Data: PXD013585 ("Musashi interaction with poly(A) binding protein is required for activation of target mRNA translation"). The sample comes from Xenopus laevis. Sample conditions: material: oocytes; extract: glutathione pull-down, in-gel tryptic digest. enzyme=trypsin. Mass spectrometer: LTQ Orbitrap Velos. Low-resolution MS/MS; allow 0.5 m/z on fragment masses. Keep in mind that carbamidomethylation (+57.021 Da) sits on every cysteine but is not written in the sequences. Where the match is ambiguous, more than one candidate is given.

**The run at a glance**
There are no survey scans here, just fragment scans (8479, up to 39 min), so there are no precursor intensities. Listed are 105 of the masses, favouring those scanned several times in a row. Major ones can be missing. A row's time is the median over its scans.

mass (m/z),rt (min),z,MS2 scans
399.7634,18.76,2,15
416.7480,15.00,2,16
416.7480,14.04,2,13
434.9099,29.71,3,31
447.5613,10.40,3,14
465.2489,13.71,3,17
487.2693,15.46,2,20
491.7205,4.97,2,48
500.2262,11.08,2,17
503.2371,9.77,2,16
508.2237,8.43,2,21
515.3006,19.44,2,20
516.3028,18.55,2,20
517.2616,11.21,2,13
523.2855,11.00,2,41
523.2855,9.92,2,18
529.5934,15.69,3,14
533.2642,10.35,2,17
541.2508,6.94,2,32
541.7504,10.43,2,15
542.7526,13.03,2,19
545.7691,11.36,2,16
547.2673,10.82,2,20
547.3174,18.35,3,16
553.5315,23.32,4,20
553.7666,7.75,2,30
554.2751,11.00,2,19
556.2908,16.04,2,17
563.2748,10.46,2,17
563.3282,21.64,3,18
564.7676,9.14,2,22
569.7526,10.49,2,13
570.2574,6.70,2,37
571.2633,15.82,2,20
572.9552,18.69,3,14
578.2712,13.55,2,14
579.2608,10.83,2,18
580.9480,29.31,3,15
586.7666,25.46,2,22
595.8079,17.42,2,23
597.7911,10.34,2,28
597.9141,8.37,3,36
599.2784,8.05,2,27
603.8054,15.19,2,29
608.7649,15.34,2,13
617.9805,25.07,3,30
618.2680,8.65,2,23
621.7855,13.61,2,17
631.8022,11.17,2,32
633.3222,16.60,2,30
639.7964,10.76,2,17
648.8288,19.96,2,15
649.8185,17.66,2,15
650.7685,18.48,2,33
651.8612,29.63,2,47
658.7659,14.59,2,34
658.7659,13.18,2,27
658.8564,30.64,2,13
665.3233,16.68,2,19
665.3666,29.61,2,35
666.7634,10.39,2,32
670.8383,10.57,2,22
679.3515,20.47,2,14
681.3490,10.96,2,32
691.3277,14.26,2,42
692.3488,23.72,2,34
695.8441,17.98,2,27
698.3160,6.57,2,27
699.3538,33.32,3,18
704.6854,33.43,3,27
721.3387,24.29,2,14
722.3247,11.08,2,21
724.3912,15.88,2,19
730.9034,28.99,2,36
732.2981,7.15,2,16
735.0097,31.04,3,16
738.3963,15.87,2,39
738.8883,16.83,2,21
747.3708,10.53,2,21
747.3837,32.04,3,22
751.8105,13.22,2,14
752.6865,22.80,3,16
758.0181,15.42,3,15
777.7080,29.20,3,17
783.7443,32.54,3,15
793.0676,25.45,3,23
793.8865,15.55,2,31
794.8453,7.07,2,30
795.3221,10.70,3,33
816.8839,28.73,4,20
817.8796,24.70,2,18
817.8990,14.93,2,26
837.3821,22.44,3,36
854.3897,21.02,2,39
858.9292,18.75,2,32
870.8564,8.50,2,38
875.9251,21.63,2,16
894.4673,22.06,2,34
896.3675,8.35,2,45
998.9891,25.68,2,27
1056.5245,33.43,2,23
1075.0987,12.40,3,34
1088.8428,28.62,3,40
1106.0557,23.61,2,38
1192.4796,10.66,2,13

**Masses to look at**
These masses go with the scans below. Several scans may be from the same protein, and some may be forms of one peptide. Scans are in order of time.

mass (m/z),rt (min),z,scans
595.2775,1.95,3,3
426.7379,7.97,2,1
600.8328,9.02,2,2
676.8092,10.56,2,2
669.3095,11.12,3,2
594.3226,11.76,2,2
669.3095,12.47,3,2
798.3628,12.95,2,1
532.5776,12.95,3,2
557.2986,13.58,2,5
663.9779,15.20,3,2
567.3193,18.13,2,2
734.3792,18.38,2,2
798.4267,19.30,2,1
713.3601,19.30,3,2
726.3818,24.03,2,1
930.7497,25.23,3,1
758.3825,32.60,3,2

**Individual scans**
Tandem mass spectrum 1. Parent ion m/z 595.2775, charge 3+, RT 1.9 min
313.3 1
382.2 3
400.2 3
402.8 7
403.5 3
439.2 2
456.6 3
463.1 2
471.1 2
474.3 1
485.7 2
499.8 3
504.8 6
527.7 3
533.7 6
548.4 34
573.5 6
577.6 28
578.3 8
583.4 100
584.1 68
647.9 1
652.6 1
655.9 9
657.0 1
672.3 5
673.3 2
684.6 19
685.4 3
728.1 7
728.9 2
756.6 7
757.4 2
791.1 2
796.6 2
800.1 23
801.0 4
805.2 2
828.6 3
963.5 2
Explained peaks: 402.8 -> y8 2+, 499.8 -> y10 2+, 548.4 -> y11 2+, 655.9 -> y13 2+, 684.6 -> y14 2+, 728.1 -> y15 2+, 756.6 -> y16 2+, 800.1 -> y17 2+, 828.6 -> y18 2+, 583.4 -> b13 2+, 400.2 -> b5-NH3, 584.1 -> b7-H2O, 672.3 -> b8-NH3, 673.3 -> b8-NH3 M+1
Proposed peptide: QGSGSGQSPGHGQRGSGSR - 0.99
From: Hornerin (HRNR, Q86YZ3, Homo sapiens), a common contaminant

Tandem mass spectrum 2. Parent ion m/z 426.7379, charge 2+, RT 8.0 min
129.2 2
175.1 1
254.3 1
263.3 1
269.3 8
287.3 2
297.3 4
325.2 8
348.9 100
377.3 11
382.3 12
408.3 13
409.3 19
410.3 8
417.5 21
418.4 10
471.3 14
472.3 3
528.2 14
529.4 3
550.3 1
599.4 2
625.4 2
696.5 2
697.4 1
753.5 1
Explained peaks: 175.1 -> y1, 696.5 -> y6, 417.5 -> b3, 287.3 -> b2-NH3, 129.2 -> a1, 348.9 -> y6 2+ or y3, 697.4 -> y6 M+1
Proposed peptide: RFLSSSR - 0.45 / LNPPQQR - 0.10
From: Ubiquitin carboxyl-terminal hydrolase (usp37.L, A0A1L8EVS5), if the peptide is right

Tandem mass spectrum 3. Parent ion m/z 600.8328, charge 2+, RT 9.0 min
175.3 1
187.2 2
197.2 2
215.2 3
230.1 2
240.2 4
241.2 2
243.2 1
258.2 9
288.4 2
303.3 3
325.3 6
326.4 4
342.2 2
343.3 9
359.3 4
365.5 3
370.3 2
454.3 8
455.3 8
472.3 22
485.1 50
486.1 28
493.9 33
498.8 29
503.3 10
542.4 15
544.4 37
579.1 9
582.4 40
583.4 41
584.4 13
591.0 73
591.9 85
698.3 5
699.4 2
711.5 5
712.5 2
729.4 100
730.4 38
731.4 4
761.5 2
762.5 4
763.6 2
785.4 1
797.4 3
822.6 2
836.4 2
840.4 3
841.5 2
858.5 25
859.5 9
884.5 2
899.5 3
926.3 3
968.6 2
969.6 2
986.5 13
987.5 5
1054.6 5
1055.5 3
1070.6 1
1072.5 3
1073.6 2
Explained peaks: 303.3 -> y2, 503.3 -> y4, 729.4 -> y6, 858.5 -> y7, 986.5 -> y8, 493.9 -> y8 2+, 544.4 -> y9 2+, 215.2 -> b2, 343.3 -> b3, 472.3 -> b4, 698.3 -> b6, 785.4 -> b7, 1054.6 -> b9, 711.5 -> y6-H2O, 840.4 -> y7-H2O, 968.6 -> y8-H2O, 969.6 -> y8-NH3, 1070.6 -> y9-NH3, 197.2 -> b2-H2O, 325.3 -> b3-H2O, 454.3 -> b4-H2O, 455.3 -> b4-NH3, 187.2 -> a2, 591.9 -> precursor-H2O 2+, 699.4 -> b6 M+1, 730.4 -> y6 M+1, 859.5 -> y7 M+1, 987.5 -> y8 M+1, 1055.5 -> b9 M+1
Proposed peptide: LTQEPESLRK - 0.99
From: Clathrin light chain (cltb.S, A0A8J1MQ88)

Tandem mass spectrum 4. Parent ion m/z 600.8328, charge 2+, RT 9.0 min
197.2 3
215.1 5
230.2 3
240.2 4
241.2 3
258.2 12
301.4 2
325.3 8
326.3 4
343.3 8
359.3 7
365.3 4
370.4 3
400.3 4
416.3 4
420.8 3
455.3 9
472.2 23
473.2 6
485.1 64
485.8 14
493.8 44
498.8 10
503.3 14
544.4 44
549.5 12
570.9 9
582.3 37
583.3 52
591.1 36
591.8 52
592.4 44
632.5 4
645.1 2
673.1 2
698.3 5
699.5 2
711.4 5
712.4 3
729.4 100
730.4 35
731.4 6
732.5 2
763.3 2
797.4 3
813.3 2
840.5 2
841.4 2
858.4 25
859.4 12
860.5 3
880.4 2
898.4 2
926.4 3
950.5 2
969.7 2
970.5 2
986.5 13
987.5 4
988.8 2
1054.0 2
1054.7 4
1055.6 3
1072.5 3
Same precursor as scan 3 and at about the same time. Recurring here: scan 3's b6, b9, y4, y6, y7, y8, y8 2+ and y9 2+.
Explained peaks: 416.3 -> y3, 503.3 -> y4, 632.5 -> y5, 729.4 -> y6, 365.3 -> y6 2+, 858.4 -> y7, 986.5 -> y8, 493.8 -> y8 2+, 544.4 -> y9 2+, 215.1 -> b2, 472.2 -> b4, 698.3 -> b6, 898.4 -> b8, 1054.7 -> b9, 711.4 -> y6-H2O, 840.5 -> y7-H2O, 197.2 -> b2-H2O, 325.3 -> b3-H2O, 455.3 -> b4-NH3, 880.4 -> b8-H2O, 591.8 -> precursor-H2O 2+, 473.2 -> b4 M+1, 699.5 -> b6 M+1, 730.4 -> y6 M+1, 859.4 -> y7 M+1, 987.5 -> y8 M+1, 1055.6 -> b9 M+1
Proposed peptide: LTQEPESLRK - 0.99
From: Clathrin light chain (cltb.S, A0A8J1MQ88)

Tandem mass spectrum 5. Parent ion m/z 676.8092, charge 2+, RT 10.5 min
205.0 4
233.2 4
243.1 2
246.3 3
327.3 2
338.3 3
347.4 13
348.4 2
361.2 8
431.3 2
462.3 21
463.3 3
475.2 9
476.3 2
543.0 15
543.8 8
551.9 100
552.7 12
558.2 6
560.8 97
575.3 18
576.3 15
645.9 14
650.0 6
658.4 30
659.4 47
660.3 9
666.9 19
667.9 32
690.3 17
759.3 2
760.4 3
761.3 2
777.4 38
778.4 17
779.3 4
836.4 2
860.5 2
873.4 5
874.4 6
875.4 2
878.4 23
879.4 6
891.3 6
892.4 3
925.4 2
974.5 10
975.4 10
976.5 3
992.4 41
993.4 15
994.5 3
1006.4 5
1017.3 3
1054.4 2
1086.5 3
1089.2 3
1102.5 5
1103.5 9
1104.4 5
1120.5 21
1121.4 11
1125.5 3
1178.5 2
Explained peaks: 778.4 -> y7, 575.3 -> b5, 690.3 -> b6, 777.4 -> b7, 1178.5 -> b11, 558.2 -> b5-NH3, 759.3 -> b7-H2O, 874.4 -> b8-H2O, 992.4 -> a9, 667.9 -> precursor-H2O 2+, 779.3 -> y7 M+1
Proposed peptide: M(ox)KDSPDSDKASR - 0.65
From: Pkp3-prov protein (pkp3.L, Q6DF93), if the peptide is right

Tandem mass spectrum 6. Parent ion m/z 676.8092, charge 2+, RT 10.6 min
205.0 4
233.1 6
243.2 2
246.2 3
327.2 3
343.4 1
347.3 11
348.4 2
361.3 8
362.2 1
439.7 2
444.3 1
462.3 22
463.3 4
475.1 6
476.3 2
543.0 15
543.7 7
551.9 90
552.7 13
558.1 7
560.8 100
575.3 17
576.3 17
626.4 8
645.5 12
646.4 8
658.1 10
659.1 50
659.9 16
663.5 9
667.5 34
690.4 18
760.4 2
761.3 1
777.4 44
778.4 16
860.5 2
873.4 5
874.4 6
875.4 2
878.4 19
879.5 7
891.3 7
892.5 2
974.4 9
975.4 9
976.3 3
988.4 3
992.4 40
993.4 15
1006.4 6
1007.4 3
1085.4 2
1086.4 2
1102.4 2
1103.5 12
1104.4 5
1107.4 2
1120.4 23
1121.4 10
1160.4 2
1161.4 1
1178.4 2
Explained peaks: 576.3 -> y5, 663.5 -> y6, 778.4 -> y7, 575.3 -> b5, 690.4 -> b6, 777.4 -> b7, 444.3 -> y4-NH3, 558.1 -> b5-NH3, 874.4 -> b8-H2O, 992.4 -> a9, 667.5 -> precursor-H2O 2+
Proposed peptide: M(ox)KDSPDSDKASR - 0.95
From: Pkp3-prov protein (pkp3.L, Q6DF93)

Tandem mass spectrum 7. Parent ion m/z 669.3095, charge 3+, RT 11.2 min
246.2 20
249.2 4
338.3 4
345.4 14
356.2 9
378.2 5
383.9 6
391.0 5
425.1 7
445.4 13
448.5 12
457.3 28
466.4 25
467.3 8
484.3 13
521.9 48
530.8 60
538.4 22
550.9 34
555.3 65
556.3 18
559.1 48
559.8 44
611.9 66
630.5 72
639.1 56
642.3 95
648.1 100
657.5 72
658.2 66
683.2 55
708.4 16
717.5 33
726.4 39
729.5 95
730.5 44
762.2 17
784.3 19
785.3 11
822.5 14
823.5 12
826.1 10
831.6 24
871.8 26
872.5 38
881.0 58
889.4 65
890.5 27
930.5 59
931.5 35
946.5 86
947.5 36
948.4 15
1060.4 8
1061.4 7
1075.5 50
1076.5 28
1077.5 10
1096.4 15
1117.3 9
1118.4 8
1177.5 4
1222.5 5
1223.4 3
Explained peaks: 246.2 -> y2, 345.4 -> y3, 555.3 -> y5, 642.3 -> y6, 729.5 -> y7, 889.4 -> y8, 445.4 -> y8 2+, 946.5 -> y9, 1075.5 -> y10, 538.4 -> y10 2+, 1222.5 -> y11, 611.9 -> y11 2+, 762.2 -> y14 2+, 826.1 -> y15 2+, 484.3 -> b4, 683.2 -> b6, 784.3 -> b7, 466.4 -> b8 2+, 1060.4 -> b9, 530.8 -> b9 2+, 1117.3 -> b10, 559.1 -> b10 2+, 639.1 -> b11 2+, 831.6 -> b15 2+, 881.0 -> b16 2+, 930.5 -> b17 2+, 521.9 -> b9-H2O 2+, 822.5 -> b15-H2O 2+, 871.8 -> b16-H2O 2+, 726.4 -> y13 2+ or b13 2+, 556.3 -> y5 M+1, 730.5 -> y7 M+1, 785.3 -> b7 M+1, 890.5 -> y8 M+1, 947.5 -> y9 M+1, 1061.4 -> b9 M+1, 1076.5 -> y10 M+1, 1223.4 -> y11 M+1
Proposed peptide: SMHQAQTM(ox)EGCSSPIVVK - 0.98
From: CUGBP Elav-like family member 1-A (cugbp1-a, O57406)

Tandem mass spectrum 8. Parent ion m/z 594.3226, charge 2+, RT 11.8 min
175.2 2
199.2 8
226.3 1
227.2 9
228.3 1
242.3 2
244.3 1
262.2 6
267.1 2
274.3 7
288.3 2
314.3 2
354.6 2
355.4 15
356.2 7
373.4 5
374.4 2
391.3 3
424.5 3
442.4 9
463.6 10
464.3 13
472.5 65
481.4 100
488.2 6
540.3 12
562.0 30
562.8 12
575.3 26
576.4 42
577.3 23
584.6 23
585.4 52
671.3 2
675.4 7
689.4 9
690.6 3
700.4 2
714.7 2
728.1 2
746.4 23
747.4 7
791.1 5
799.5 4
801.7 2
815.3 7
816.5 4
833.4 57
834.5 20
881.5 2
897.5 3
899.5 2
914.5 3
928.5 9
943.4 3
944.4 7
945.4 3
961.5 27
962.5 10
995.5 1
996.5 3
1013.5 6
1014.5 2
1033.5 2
Explained peaks: 175.2 -> y1, 288.3 -> y2, 944.4 -> y8, 1013.5 -> b9, 227.2 -> b2-NH3, 355.4 -> b3-H2O, 995.5 -> b9-H2O, 996.5 -> b9-NH3, 472.5 -> b4 or y8 2+, 585.4 -> precursor-H2O 2+, 945.4 -> y8 M+1, 1014.5 -> b9 M+1
Proposed peptide: ENEVDGKKIR - 0.55 / PTTAAAAATSAVR - 0.05
From: Hexosyltransferase (LOC108697976, A0A1L8FGG4), if the peptide is right

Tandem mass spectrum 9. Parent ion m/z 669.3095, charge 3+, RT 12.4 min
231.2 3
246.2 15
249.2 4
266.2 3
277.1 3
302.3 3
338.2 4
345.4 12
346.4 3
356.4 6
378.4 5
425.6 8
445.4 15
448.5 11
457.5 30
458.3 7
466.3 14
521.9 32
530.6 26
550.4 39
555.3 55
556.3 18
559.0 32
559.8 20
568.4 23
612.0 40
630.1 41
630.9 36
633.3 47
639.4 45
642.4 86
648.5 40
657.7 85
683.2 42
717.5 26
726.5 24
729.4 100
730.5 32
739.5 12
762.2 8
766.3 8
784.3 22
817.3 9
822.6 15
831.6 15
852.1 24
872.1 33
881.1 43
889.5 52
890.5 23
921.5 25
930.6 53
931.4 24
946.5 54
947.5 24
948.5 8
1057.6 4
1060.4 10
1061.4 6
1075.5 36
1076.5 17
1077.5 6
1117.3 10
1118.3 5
The same precursor as scan 7. The peaks in common include scan 7's y6, y7, y8, y8 2+, y9, y10, y11 2+ and y14 2+.
Explained peaks: 246.2 -> y2, 345.4 -> y3, 555.3 -> y5, 642.4 -> y6, 729.4 -> y7, 889.5 -> y8, 445.4 -> y8 2+, 946.5 -> y9, 1075.5 -> y10, 612.0 -> y11 2+, 762.2 -> y14 2+, 683.2 -> b6, 784.3 -> b7, 466.3 -> b8 2+, 1060.4 -> b9, 530.6 -> b9 2+, 1117.3 -> b10, 559.0 -> b10 2+, 639.4 -> b11 2+, 831.6 -> b15 2+, 881.1 -> b16 2+, 930.6 -> b17 2+, 1057.6 -> y10-H2O, 338.2 -> b3-H2O, 521.9 -> b9-H2O 2+, 921.5 -> b17-H2O 2+, 717.5 -> b13-H2O 2+ or y13-H2O 2+, 726.5 -> y13 2+ or b13 2+, 556.3 -> y5 M+1, 730.5 -> y7 M+1, 890.5 -> y8 M+1, 947.5 -> y9 M+1, 1061.4 -> b9 M+1, 1076.5 -> y10 M+1, 1118.3 -> b10 M+1
Proposed peptide: SMHQAQTM(ox)EGCSSPIVVK - 0.90 / AMHQSQTM(ox)EGCSSPIVVK - 0.05
From: CUGBP Elav-like family member 1-A (cugbp1-a, O57406)

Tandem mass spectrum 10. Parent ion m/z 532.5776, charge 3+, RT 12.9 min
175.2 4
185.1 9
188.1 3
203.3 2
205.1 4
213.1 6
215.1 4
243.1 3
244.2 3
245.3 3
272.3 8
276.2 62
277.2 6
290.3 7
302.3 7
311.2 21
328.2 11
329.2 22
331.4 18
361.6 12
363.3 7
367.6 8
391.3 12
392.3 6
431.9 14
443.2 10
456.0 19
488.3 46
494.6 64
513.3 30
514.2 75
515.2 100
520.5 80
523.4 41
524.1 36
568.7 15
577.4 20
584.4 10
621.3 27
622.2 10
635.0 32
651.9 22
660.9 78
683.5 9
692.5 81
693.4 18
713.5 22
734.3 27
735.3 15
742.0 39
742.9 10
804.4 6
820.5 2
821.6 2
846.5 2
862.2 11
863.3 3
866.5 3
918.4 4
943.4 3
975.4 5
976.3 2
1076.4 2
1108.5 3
Explained peaks: 175.2 -> y1, 276.2 -> y2, 391.3 -> y3, 621.3 -> y5, 311.2 -> y5 2+, 513.3 -> y8 2+, 577.4 -> y9 2+, 635.0 -> y10 2+, 692.5 -> y11 2+, 494.6 -> y12 3+, 213.1 -> b2, 328.2 -> b3, 443.2 -> b4, 975.4 -> b8, 488.3 -> b8 2+, 1076.4 -> b9, 660.9 -> b11 2+, 683.5 -> y11-H2O 2+, 651.9 -> b11-H2O 2+, 185.1 -> a2, 367.6 -> b6 2+ or y6 2+, 431.9 -> y7 2+ or b7 2+, 734.3 -> b6 or y6, 622.2 -> y5 M+1, 976.3 -> b8 M+1
Proposed peptide: DPDDQYKLTEDTR - 0.99
From: U6 snRNA-associated Sm-like protein LSm7 (lsm7.L, Q6DKD2)

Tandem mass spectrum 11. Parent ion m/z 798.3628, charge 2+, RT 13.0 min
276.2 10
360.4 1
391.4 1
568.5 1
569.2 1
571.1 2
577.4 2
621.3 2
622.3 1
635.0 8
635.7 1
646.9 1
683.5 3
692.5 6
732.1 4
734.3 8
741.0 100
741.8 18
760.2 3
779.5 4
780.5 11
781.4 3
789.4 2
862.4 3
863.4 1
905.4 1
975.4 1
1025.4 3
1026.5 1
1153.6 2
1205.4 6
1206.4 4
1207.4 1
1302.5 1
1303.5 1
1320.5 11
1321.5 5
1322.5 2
Same neutral mass as scan 10, in a different charge state and at about the same time. Recurring here: that scan's b8, y2, y5, y10 2+ and y11 2+.
Explained peaks: 276.2 -> y2, 621.3 -> y5, 1025.4 -> y8, 635.0 -> y10 2+, 692.5 -> y11 2+, 741.0 -> y12 2+, 975.4 -> b8, 1205.4 -> b10, 1320.5 -> b11, 683.5 -> y11-H2O 2+, 732.1 -> y12-H2O 2+, 734.3 -> y6 or b6, 622.3 -> y5 M+1, 1026.5 -> y8 M+1, 1206.4 -> b10 M+1, 1321.5 -> b11 M+1
Proposed peptide: DPDDQYKLTEDTR - 0.99
From: U6 snRNA-associated Sm-like protein LSm7 (lsm7.L, Q6DKD2)

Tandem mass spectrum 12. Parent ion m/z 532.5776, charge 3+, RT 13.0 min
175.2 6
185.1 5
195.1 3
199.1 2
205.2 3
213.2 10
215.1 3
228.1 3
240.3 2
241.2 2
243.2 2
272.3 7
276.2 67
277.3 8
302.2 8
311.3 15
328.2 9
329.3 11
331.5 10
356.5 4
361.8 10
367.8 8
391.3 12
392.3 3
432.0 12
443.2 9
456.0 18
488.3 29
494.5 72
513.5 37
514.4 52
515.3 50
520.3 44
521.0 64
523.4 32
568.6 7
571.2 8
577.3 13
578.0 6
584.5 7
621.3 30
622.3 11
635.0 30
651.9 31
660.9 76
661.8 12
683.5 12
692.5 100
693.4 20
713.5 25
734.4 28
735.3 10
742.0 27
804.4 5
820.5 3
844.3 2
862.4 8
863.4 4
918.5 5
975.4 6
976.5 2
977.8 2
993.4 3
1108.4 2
The same precursor as scan 10 and at about the same time. Recurring here: scan 10's y3, y5, y5 2+, y8 2+, y9 2+, y10 2+, y11 2+ and y12 3+.
Explained peaks: 175.2 -> y1, 276.2 -> y2, 391.3 -> y3, 520.3 -> y4, 621.3 -> y5, 311.3 -> y5 2+, 513.5 -> y8 2+, 577.3 -> y9 2+, 635.0 -> y10 2+, 692.5 -> y11 2+, 494.5 -> y12 3+, 213.2 -> b2, 328.2 -> b3, 443.2 -> b4, 571.2 -> b5, 862.4 -> b7, 975.4 -> b8, 488.3 -> b8 2+, 660.9 -> b11 2+, 683.5 -> y11-H2O 2+, 195.1 -> b2-H2O, 651.9 -> b11-H2O 2+, 185.1 -> a2, 367.8 -> b6 2+ or y6 2+, 432.0 -> y7 2+ or b7 2+, 734.4 -> y6 or b6, 392.3 -> y3 M+1, 622.3 -> y5 M+1, 863.4 -> b7 M+1, 976.5 -> b8 M+1
Proposed peptide: DPDDQYKLTEDTR - 0.99
From: U6 snRNA-associated Sm-like protein LSm7 (lsm7.L, Q6DKD2)

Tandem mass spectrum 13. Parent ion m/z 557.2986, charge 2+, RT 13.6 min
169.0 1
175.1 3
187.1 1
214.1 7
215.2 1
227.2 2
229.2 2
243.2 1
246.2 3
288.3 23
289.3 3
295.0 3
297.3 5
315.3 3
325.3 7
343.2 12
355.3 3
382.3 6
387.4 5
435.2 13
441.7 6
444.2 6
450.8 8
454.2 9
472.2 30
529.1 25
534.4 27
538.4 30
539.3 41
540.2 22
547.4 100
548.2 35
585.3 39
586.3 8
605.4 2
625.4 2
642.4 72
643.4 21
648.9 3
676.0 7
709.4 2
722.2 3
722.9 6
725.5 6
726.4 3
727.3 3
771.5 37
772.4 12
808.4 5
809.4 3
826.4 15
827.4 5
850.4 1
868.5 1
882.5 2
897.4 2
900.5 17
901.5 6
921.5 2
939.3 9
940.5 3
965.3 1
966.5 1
Explained peaks: 175.1 -> y1, 246.2 -> y2, 472.2 -> y4, 771.5 -> y7, 343.2 -> b3, 642.4 -> b6, 939.3 -> b9, 454.2 -> y4-H2O, 325.3 -> b3-H2O, 625.4 -> b6-NH3, 850.4 -> b8-H2O, 921.5 -> b9-H2O, 315.3 -> a3, 727.3 -> a7, 643.4 -> b6 M+1, 772.4 -> y7 M+1, 940.5 -> b9 M+1
Proposed peptide: (ac)-ADNIDALLAR - 0.55
From: Uncharacterized protein (XELAEV_18005937mg, A0A974DZ95), if the peptide is right

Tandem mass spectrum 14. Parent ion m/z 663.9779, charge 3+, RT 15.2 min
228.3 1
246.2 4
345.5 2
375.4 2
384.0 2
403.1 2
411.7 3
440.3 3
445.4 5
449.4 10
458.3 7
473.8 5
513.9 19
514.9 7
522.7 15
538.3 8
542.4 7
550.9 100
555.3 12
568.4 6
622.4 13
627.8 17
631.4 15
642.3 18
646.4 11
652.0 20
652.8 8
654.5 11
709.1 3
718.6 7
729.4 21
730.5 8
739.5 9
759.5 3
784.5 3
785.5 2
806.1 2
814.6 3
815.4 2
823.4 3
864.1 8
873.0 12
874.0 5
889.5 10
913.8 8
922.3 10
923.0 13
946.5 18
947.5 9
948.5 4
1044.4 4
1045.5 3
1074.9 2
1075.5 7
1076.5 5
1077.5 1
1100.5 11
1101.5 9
Compared with scan 7, the neutral mass is about 15.99 Da lighter. Recurring here: scan 7's b7, y2, y7, y8, y8 2+, y9 and y10. Moved by the same mass, divided by the ion's charge: that scan's b9 to 1044.4, b9 2+ to 522.7, b10 2+ to 550.9, b11 2+ to 631.4, b15 2+ to 823.4.
Explained peaks: 246.2 -> y2, 458.3 -> y4, 729.4 -> y7, 889.5 -> y8, 445.4 -> y8 2+, 946.5 -> y9, 473.8 -> y9 2+, 1075.5 -> y10, 654.5 -> y12 2+, 784.5 -> b7, 1044.4 -> b9, 522.7 -> b9 2+, 550.9 -> b10 2+, 631.4 -> b11 2+, 823.4 -> b15 2+, 873.0 -> b16 2+, 922.3 -> b17 2+, 440.3 -> y4-H2O, 513.9 -> b9-H2O 2+, 542.4 -> b10-H2O 2+, 622.4 -> b11-H2O 2+, 864.1 -> b16-H2O 2+, 555.3 -> y5 or b5, 730.5 -> y7 M+1, 947.5 -> y9 M+1, 1045.5 -> b9 M+1, 1076.5 -> y10 M+1
Proposed peptide: SMHQAQTMEGCSSPIVVK - 0.55 / AM(ox)HQAQTMEGCSSPIVVK - 0.25 / AMHQSQTMEGCSSPIVVK - 0.15
From: CUGBP Elav-like family member 1-A (cugbp1-a, O57406), if the peptide is right

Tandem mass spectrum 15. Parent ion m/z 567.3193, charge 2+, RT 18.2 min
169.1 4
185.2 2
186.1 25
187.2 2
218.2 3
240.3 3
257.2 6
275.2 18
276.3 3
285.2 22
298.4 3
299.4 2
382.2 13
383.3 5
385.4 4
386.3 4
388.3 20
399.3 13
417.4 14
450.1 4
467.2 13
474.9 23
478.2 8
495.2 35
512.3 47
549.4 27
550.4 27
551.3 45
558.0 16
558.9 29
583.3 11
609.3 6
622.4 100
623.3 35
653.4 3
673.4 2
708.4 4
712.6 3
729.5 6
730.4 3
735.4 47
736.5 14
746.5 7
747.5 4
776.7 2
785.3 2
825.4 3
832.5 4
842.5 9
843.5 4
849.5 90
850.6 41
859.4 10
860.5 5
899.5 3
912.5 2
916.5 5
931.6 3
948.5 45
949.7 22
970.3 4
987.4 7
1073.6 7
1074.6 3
Explained peaks: 218.2 -> y2, 275.2 -> y3, 388.3 -> y4, 551.3 -> y5, 622.4 -> y6, 735.4 -> y7, 849.5 -> y8, 948.5 -> y9, 474.9 -> y9 2+, 186.1 -> b2, 285.2 -> b3, 399.3 -> b4, 512.3 -> b5, 583.3 -> b6, 746.5 -> b7, 859.4 -> b8, 916.5 -> b9, 987.4 -> b10, 832.5 -> y8-NH3, 169.1 -> b2-NH3, 382.2 -> b4-NH3, 729.5 -> b7-NH3, 842.5 -> b8-NH3, 899.5 -> b9-NH3, 383.3 -> b4-NH3 M+1, 623.3 -> y6 M+1, 730.4 -> b7-NH3 M+1, 736.5 -> y7 M+1, 747.5 -> b7 M+1, 843.5 -> b8-NH3 M+1, 850.6 -> y8 M+1, 860.5 -> b8 M+1, 949.7 -> y9 M+1
Proposed peptide: ANVNLAYLGAK - 0.90

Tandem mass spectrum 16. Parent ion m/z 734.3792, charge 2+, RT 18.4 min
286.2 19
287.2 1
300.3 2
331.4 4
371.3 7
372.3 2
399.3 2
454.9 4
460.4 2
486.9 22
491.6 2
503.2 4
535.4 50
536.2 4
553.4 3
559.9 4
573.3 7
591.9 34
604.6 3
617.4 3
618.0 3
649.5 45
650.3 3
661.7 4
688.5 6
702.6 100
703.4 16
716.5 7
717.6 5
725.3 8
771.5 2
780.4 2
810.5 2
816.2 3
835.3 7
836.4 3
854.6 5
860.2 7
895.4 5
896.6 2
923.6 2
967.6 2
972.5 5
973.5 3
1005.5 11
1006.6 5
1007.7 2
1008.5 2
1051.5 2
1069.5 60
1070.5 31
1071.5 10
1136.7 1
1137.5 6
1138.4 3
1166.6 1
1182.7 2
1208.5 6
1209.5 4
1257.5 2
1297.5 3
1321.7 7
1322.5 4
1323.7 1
Explained peaks: 331.4 -> y3, 460.4 -> y4, 573.3 -> y5, 688.5 -> y6, 835.3 -> y7, 972.5 -> y8, 486.9 -> y8 2+, 1069.5 -> y9, 535.4 -> y9 2+, 591.9 -> y10 2+, 1297.5 -> y11, 649.5 -> y11 2+, 286.2 -> b3, 399.3 -> b4, 780.4 -> b7, 895.4 -> b8, 1137.5 -> b10, 1208.5 -> b11, 1321.7 -> b12, 371.3 -> a4, 725.3 -> precursor-H2O 2+, 836.4 -> y7 M+1, 896.6 -> b8 M+1, 973.5 -> y8 M+1, 1070.5 -> y9 M+1, 1138.4 -> b10 M+1, 1209.5 -> b11 M+1, 1322.5 -> b12 M+1
Proposed peptide: AVDLPHM(ox)DIEALK - 0.99
From: Large ribosomal subunit protein uL1 (rpl10a, Q7ZYS8)

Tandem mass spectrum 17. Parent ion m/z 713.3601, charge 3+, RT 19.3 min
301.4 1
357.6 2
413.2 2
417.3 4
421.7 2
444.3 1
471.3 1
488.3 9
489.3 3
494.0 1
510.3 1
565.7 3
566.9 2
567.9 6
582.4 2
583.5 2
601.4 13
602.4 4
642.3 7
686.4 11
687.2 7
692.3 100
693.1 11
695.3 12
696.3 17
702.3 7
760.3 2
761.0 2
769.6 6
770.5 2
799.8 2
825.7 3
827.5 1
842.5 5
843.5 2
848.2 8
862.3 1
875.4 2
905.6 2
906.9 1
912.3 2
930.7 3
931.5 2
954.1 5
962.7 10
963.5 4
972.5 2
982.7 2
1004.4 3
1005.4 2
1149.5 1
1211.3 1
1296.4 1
Explained peaks: 417.3 -> y3, 488.3 -> y4, 601.4 -> y5, 842.5 -> y7, 567.9 -> y9 2+, 696.3 -> y11 2+, 848.2 -> y13 2+, 565.7 -> y13 3+, 905.6 -> y14 2+, 962.7 -> y15 2+, 642.3 -> y15 3+, 1004.4 -> b8, 769.6 -> b12 2+, 489.3 -> y4 M+1, 602.4 -> y5 M+1, 843.5 -> y7 M+1, 1005.4 -> b8 M+1
Proposed peptide: TLNDM(ox)RQEYEQLIAKNR - 0.99
From: Keratin, type I cytoskeletal 9 (KRT9, P35527, Homo sapiens) (or a close relative), a common contaminant

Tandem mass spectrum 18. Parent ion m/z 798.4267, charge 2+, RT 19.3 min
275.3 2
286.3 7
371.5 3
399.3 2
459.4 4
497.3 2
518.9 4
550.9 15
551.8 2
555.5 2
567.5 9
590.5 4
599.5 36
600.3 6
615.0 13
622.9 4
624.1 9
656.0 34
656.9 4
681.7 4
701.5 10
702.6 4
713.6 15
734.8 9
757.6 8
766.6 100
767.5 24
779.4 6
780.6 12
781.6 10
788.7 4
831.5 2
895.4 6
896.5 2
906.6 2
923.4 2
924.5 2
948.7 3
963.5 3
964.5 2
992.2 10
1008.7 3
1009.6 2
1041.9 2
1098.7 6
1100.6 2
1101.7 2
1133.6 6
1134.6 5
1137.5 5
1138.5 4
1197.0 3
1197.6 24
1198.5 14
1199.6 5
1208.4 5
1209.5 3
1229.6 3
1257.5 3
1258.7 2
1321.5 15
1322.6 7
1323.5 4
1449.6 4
Relative to scan 16, the neutral mass is about 128.10 Da heavier. Recurring here: scan 16's b3, b4, b7, b8, b10, b11 and b12. Shifted by that mass, divided by the ion's charge: that scan's y3 to 459.4 (y4 here), y5 to 701.5 (y6 here), y7 to 963.5 (y8 here), y8 2+ to 550.9 (y9 2+ here), y9 to 1197.6 (y10 here).
Explained peaks: 275.3 -> y2, 459.4 -> y4, 701.5 -> y6, 963.5 -> y8, 550.9 -> y9 2+, 1197.6 -> y10, 599.5 -> y10 2+, 656.0 -> y11 2+, 713.6 -> y12 2+, 286.3 -> b3, 399.3 -> b4, 780.6 -> b7, 895.4 -> b8, 1008.7 -> b9, 1137.5 -> b10, 1208.4 -> b11, 1321.5 -> b12, 1449.6 -> b13, 702.6 -> y6 M+1, 896.5 -> b8 M+1, 964.5 -> y8 M+1, 1009.6 -> b9 M+1, 1138.5 -> b10 M+1, 1198.5 -> y10 M+1, 1209.5 -> b11 M+1, 1322.6 -> b12 M+1
Proposed peptide: AVDLPHM(ox)DIEALKK - 0.99
From: Large ribosomal subunit protein uL1 (rpl10a, Q7ZYS8)

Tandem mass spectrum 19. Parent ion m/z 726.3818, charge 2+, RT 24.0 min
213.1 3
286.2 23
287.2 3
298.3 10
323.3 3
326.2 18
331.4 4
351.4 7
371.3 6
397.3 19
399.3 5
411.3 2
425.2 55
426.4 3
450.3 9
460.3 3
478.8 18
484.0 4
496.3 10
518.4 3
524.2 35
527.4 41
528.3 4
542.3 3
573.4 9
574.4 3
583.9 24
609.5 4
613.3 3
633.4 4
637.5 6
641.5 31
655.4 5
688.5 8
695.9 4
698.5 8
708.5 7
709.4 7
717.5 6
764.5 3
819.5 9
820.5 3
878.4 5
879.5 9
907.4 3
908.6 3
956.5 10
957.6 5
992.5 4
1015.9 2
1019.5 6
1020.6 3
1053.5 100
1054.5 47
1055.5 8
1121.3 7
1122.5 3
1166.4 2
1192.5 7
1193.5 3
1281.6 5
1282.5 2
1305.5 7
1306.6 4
Against scan 16, the neutral mass is about 15.99 Da lighter. The peaks in common include that scan's b3, b4, y3, y4, y5 and y6. Moved by the same mass: that scan's b7 to 764.5, b8 to 879.5, b11 to 1192.5, b12 to 1305.5, y7 to 819.5.
Explained peaks: 331.4 -> y3, 460.3 -> y4, 573.4 -> y5, 688.5 -> y6, 819.5 -> y7, 956.5 -> y8, 478.8 -> y8 2+, 1053.5 -> y9, 527.4 -> y9 2+, 583.9 -> y10 2+, 1281.6 -> y11, 641.5 -> y11 2+, 286.2 -> b3, 399.3 -> b4, 496.3 -> b5, 633.4 -> b6, 764.5 -> b7, 879.5 -> b8, 992.5 -> b9, 1192.5 -> b11, 1305.5 -> b12, 371.3 -> a4, 717.5 -> precursor-H2O 2+, 574.4 -> y5 M+1, 820.5 -> y7 M+1, 957.6 -> y8 M+1, 1054.5 -> y9 M+1, 1193.5 -> b11 M+1, 1282.5 -> y11 M+1, 1306.6 -> b12 M+1
Proposed peptide: AVDLPHMDIEALK - 0.99
From: Large ribosomal subunit protein uL1 (rpl10a, Q7ZYS8)

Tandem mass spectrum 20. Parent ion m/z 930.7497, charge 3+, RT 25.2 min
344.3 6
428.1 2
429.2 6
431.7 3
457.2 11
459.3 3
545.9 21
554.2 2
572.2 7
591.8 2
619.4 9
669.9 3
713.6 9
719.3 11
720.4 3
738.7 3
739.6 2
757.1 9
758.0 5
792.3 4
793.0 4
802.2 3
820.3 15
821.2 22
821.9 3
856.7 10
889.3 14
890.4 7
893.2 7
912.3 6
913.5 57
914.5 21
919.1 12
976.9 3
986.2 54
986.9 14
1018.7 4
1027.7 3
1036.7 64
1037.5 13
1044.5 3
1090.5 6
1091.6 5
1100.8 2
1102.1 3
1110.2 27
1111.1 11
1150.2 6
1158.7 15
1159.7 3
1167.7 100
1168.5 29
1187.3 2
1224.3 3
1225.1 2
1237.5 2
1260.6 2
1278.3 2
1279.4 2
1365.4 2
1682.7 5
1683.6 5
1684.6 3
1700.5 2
Explained peaks: 431.7 -> y7 2+, 1090.5 -> y9, 545.9 -> y9 2+, 1237.5 -> y10, 619.4 -> y10 2+, 669.9 -> y11 2+, 713.6 -> y12 2+, 757.1 -> y13 2+, 821.2 -> y15 2+, 856.7 -> y16 2+, 913.5 -> y17 2+, 986.2 -> y19 2+, 1036.7 -> y20 2+, 1110.2 -> y21 2+, 1167.7 -> y22 2+, 1224.3 -> y23 2+, 893.2 -> y25 3+, 344.3 -> b3, 457.2 -> b4, 572.2 -> b5, 719.3 -> b6, 820.3 -> b7, 1278.3 -> b13, 1365.4 -> b14, 976.9 -> y19-H2O 2+, 1158.7 -> y22-H2O 2+, 802.2 -> b7-H2O, 889.3 -> b8-H2O, 1682.7 -> b17-H2O, 429.2 -> a4, 720.4 -> b6 M+1, 890.4 -> b8-H2O M+1, 1091.6 -> y9 M+1, 1683.6 -> b17-H2O M+1
Proposed peptide: (ac)-ADDIDFTSGDAGASSTFPMQCSALRK - 0.99
From: Eukaryotic translation initiation factor 5A-1 (eif5a.L, Q7ZXG3)

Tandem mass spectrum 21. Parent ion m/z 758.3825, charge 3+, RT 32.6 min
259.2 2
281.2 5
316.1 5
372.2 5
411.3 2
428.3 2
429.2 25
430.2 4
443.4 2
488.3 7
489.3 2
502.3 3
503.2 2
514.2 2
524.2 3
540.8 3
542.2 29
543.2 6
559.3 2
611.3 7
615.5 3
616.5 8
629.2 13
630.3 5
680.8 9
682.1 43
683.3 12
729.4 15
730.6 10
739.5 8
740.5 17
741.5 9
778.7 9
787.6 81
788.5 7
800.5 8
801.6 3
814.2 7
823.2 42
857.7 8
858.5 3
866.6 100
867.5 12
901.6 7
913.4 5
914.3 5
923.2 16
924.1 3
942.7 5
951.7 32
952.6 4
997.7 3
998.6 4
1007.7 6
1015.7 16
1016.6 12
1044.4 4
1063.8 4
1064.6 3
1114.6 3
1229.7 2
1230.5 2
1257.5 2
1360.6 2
Explained peaks: 488.3 -> y4, 616.5 -> y5, 729.4 -> y6, 800.5 -> y7, 901.6 -> y8, 1015.7 -> y9, 1114.6 -> y10, 1229.7 -> y11, 615.5 -> y11 2+, 1360.6 -> y12, 680.8 -> y12 2+, 787.6 -> y15 2+, 823.2 -> y16 2+, 866.6 -> y17 2+, 923.2 -> y18 2+, 951.7 -> y19 2+, 372.2 -> b3, 429.2 -> b4, 542.2 -> b5, 629.2 -> b6, 913.4 -> b10, 1044.4 -> b11, 997.7 -> y9-H2O, 778.7 -> y15-H2O 2+, 857.7 -> y17-H2O 2+, 411.3 -> b4-H2O, 524.2 -> b5-H2O, 611.3 -> b6-H2O, 682.1 -> b7-H2O, 430.2 -> b4 M+1, 489.3 -> y4 M+1, 543.2 -> b5 M+1, 630.3 -> b6 M+1, 683.3 -> b7-H2O M+1, 801.6 -> y7 M+1, 1016.6 -> y9 M+1
Proposed peptide: (ac)-AEEGISAGGVMDVNTALQEVLK - 0.99
From: Small ribosomal subunit protein eS12 (rps12, P47840)

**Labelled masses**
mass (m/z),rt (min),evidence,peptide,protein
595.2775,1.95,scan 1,QGSGSGQSPGHGQRGSGSR,"HRNR of Homo sapiens, a contaminant"
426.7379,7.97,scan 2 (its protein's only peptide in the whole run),RFLSSSR (only a guess),"usp37.L, if the peptide is right (rests on one peptide)"
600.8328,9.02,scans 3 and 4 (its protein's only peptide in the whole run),LTQEPESLRK,cltb.S (rests on one peptide)
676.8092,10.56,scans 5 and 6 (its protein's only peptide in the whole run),M(ox)KDSPDSDKASR,pkp3.L (rests on one peptide)
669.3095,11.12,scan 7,SMHQAQTM(ox)EGCSSPIVVK,cugbp1-a
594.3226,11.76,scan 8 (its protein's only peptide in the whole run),ENEVDGKKIR (uncertain),"Hexosyltransferase (A0A1L8FGG4), if the peptide is right (rests on one peptide)"
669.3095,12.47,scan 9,SMHQAQTM(ox)EGCSSPIVVK,cugbp1-a
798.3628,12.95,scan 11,DPDDQYKLTEDTR,lsm7.L
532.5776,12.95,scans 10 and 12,DPDDQYKLTEDTR,lsm7.L
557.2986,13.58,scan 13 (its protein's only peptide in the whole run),(ac)-ADNIDALLAR (uncertain),"Uncharacterized protein (A0A974DZ95), if the peptide is right (rests on one peptide)"
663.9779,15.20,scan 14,SMHQAQTMEGCSSPIVVK (uncertain),"cugbp1-a, if the peptide is right"
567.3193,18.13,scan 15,ANVNLAYLGAK,-
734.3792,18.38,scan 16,AVDLPHM(ox)DIEALK,rpl10a
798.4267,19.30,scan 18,AVDLPHM(ox)DIEALKK,rpl10a
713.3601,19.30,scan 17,TLNDM(ox)RQEYEQLIAKNR,"KRT9 of Homo sapiens (or a close relative), a contaminant"
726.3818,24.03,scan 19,AVDLPHMDIEALK,rpl10a
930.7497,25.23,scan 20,(ac)-ADDIDFTSGDAGASSTFPMQCSALRK,eif5a.L
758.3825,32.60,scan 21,(ac)-AEEGISAGGVMDVNTALQEVLK,rps12

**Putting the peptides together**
- Scans 16, 18 and 19: 2 peptides of Large ribosomal subunit protein uL1 (rpl10a, Q7ZYS8). These scans cover residues 79-92 of its 217 residues.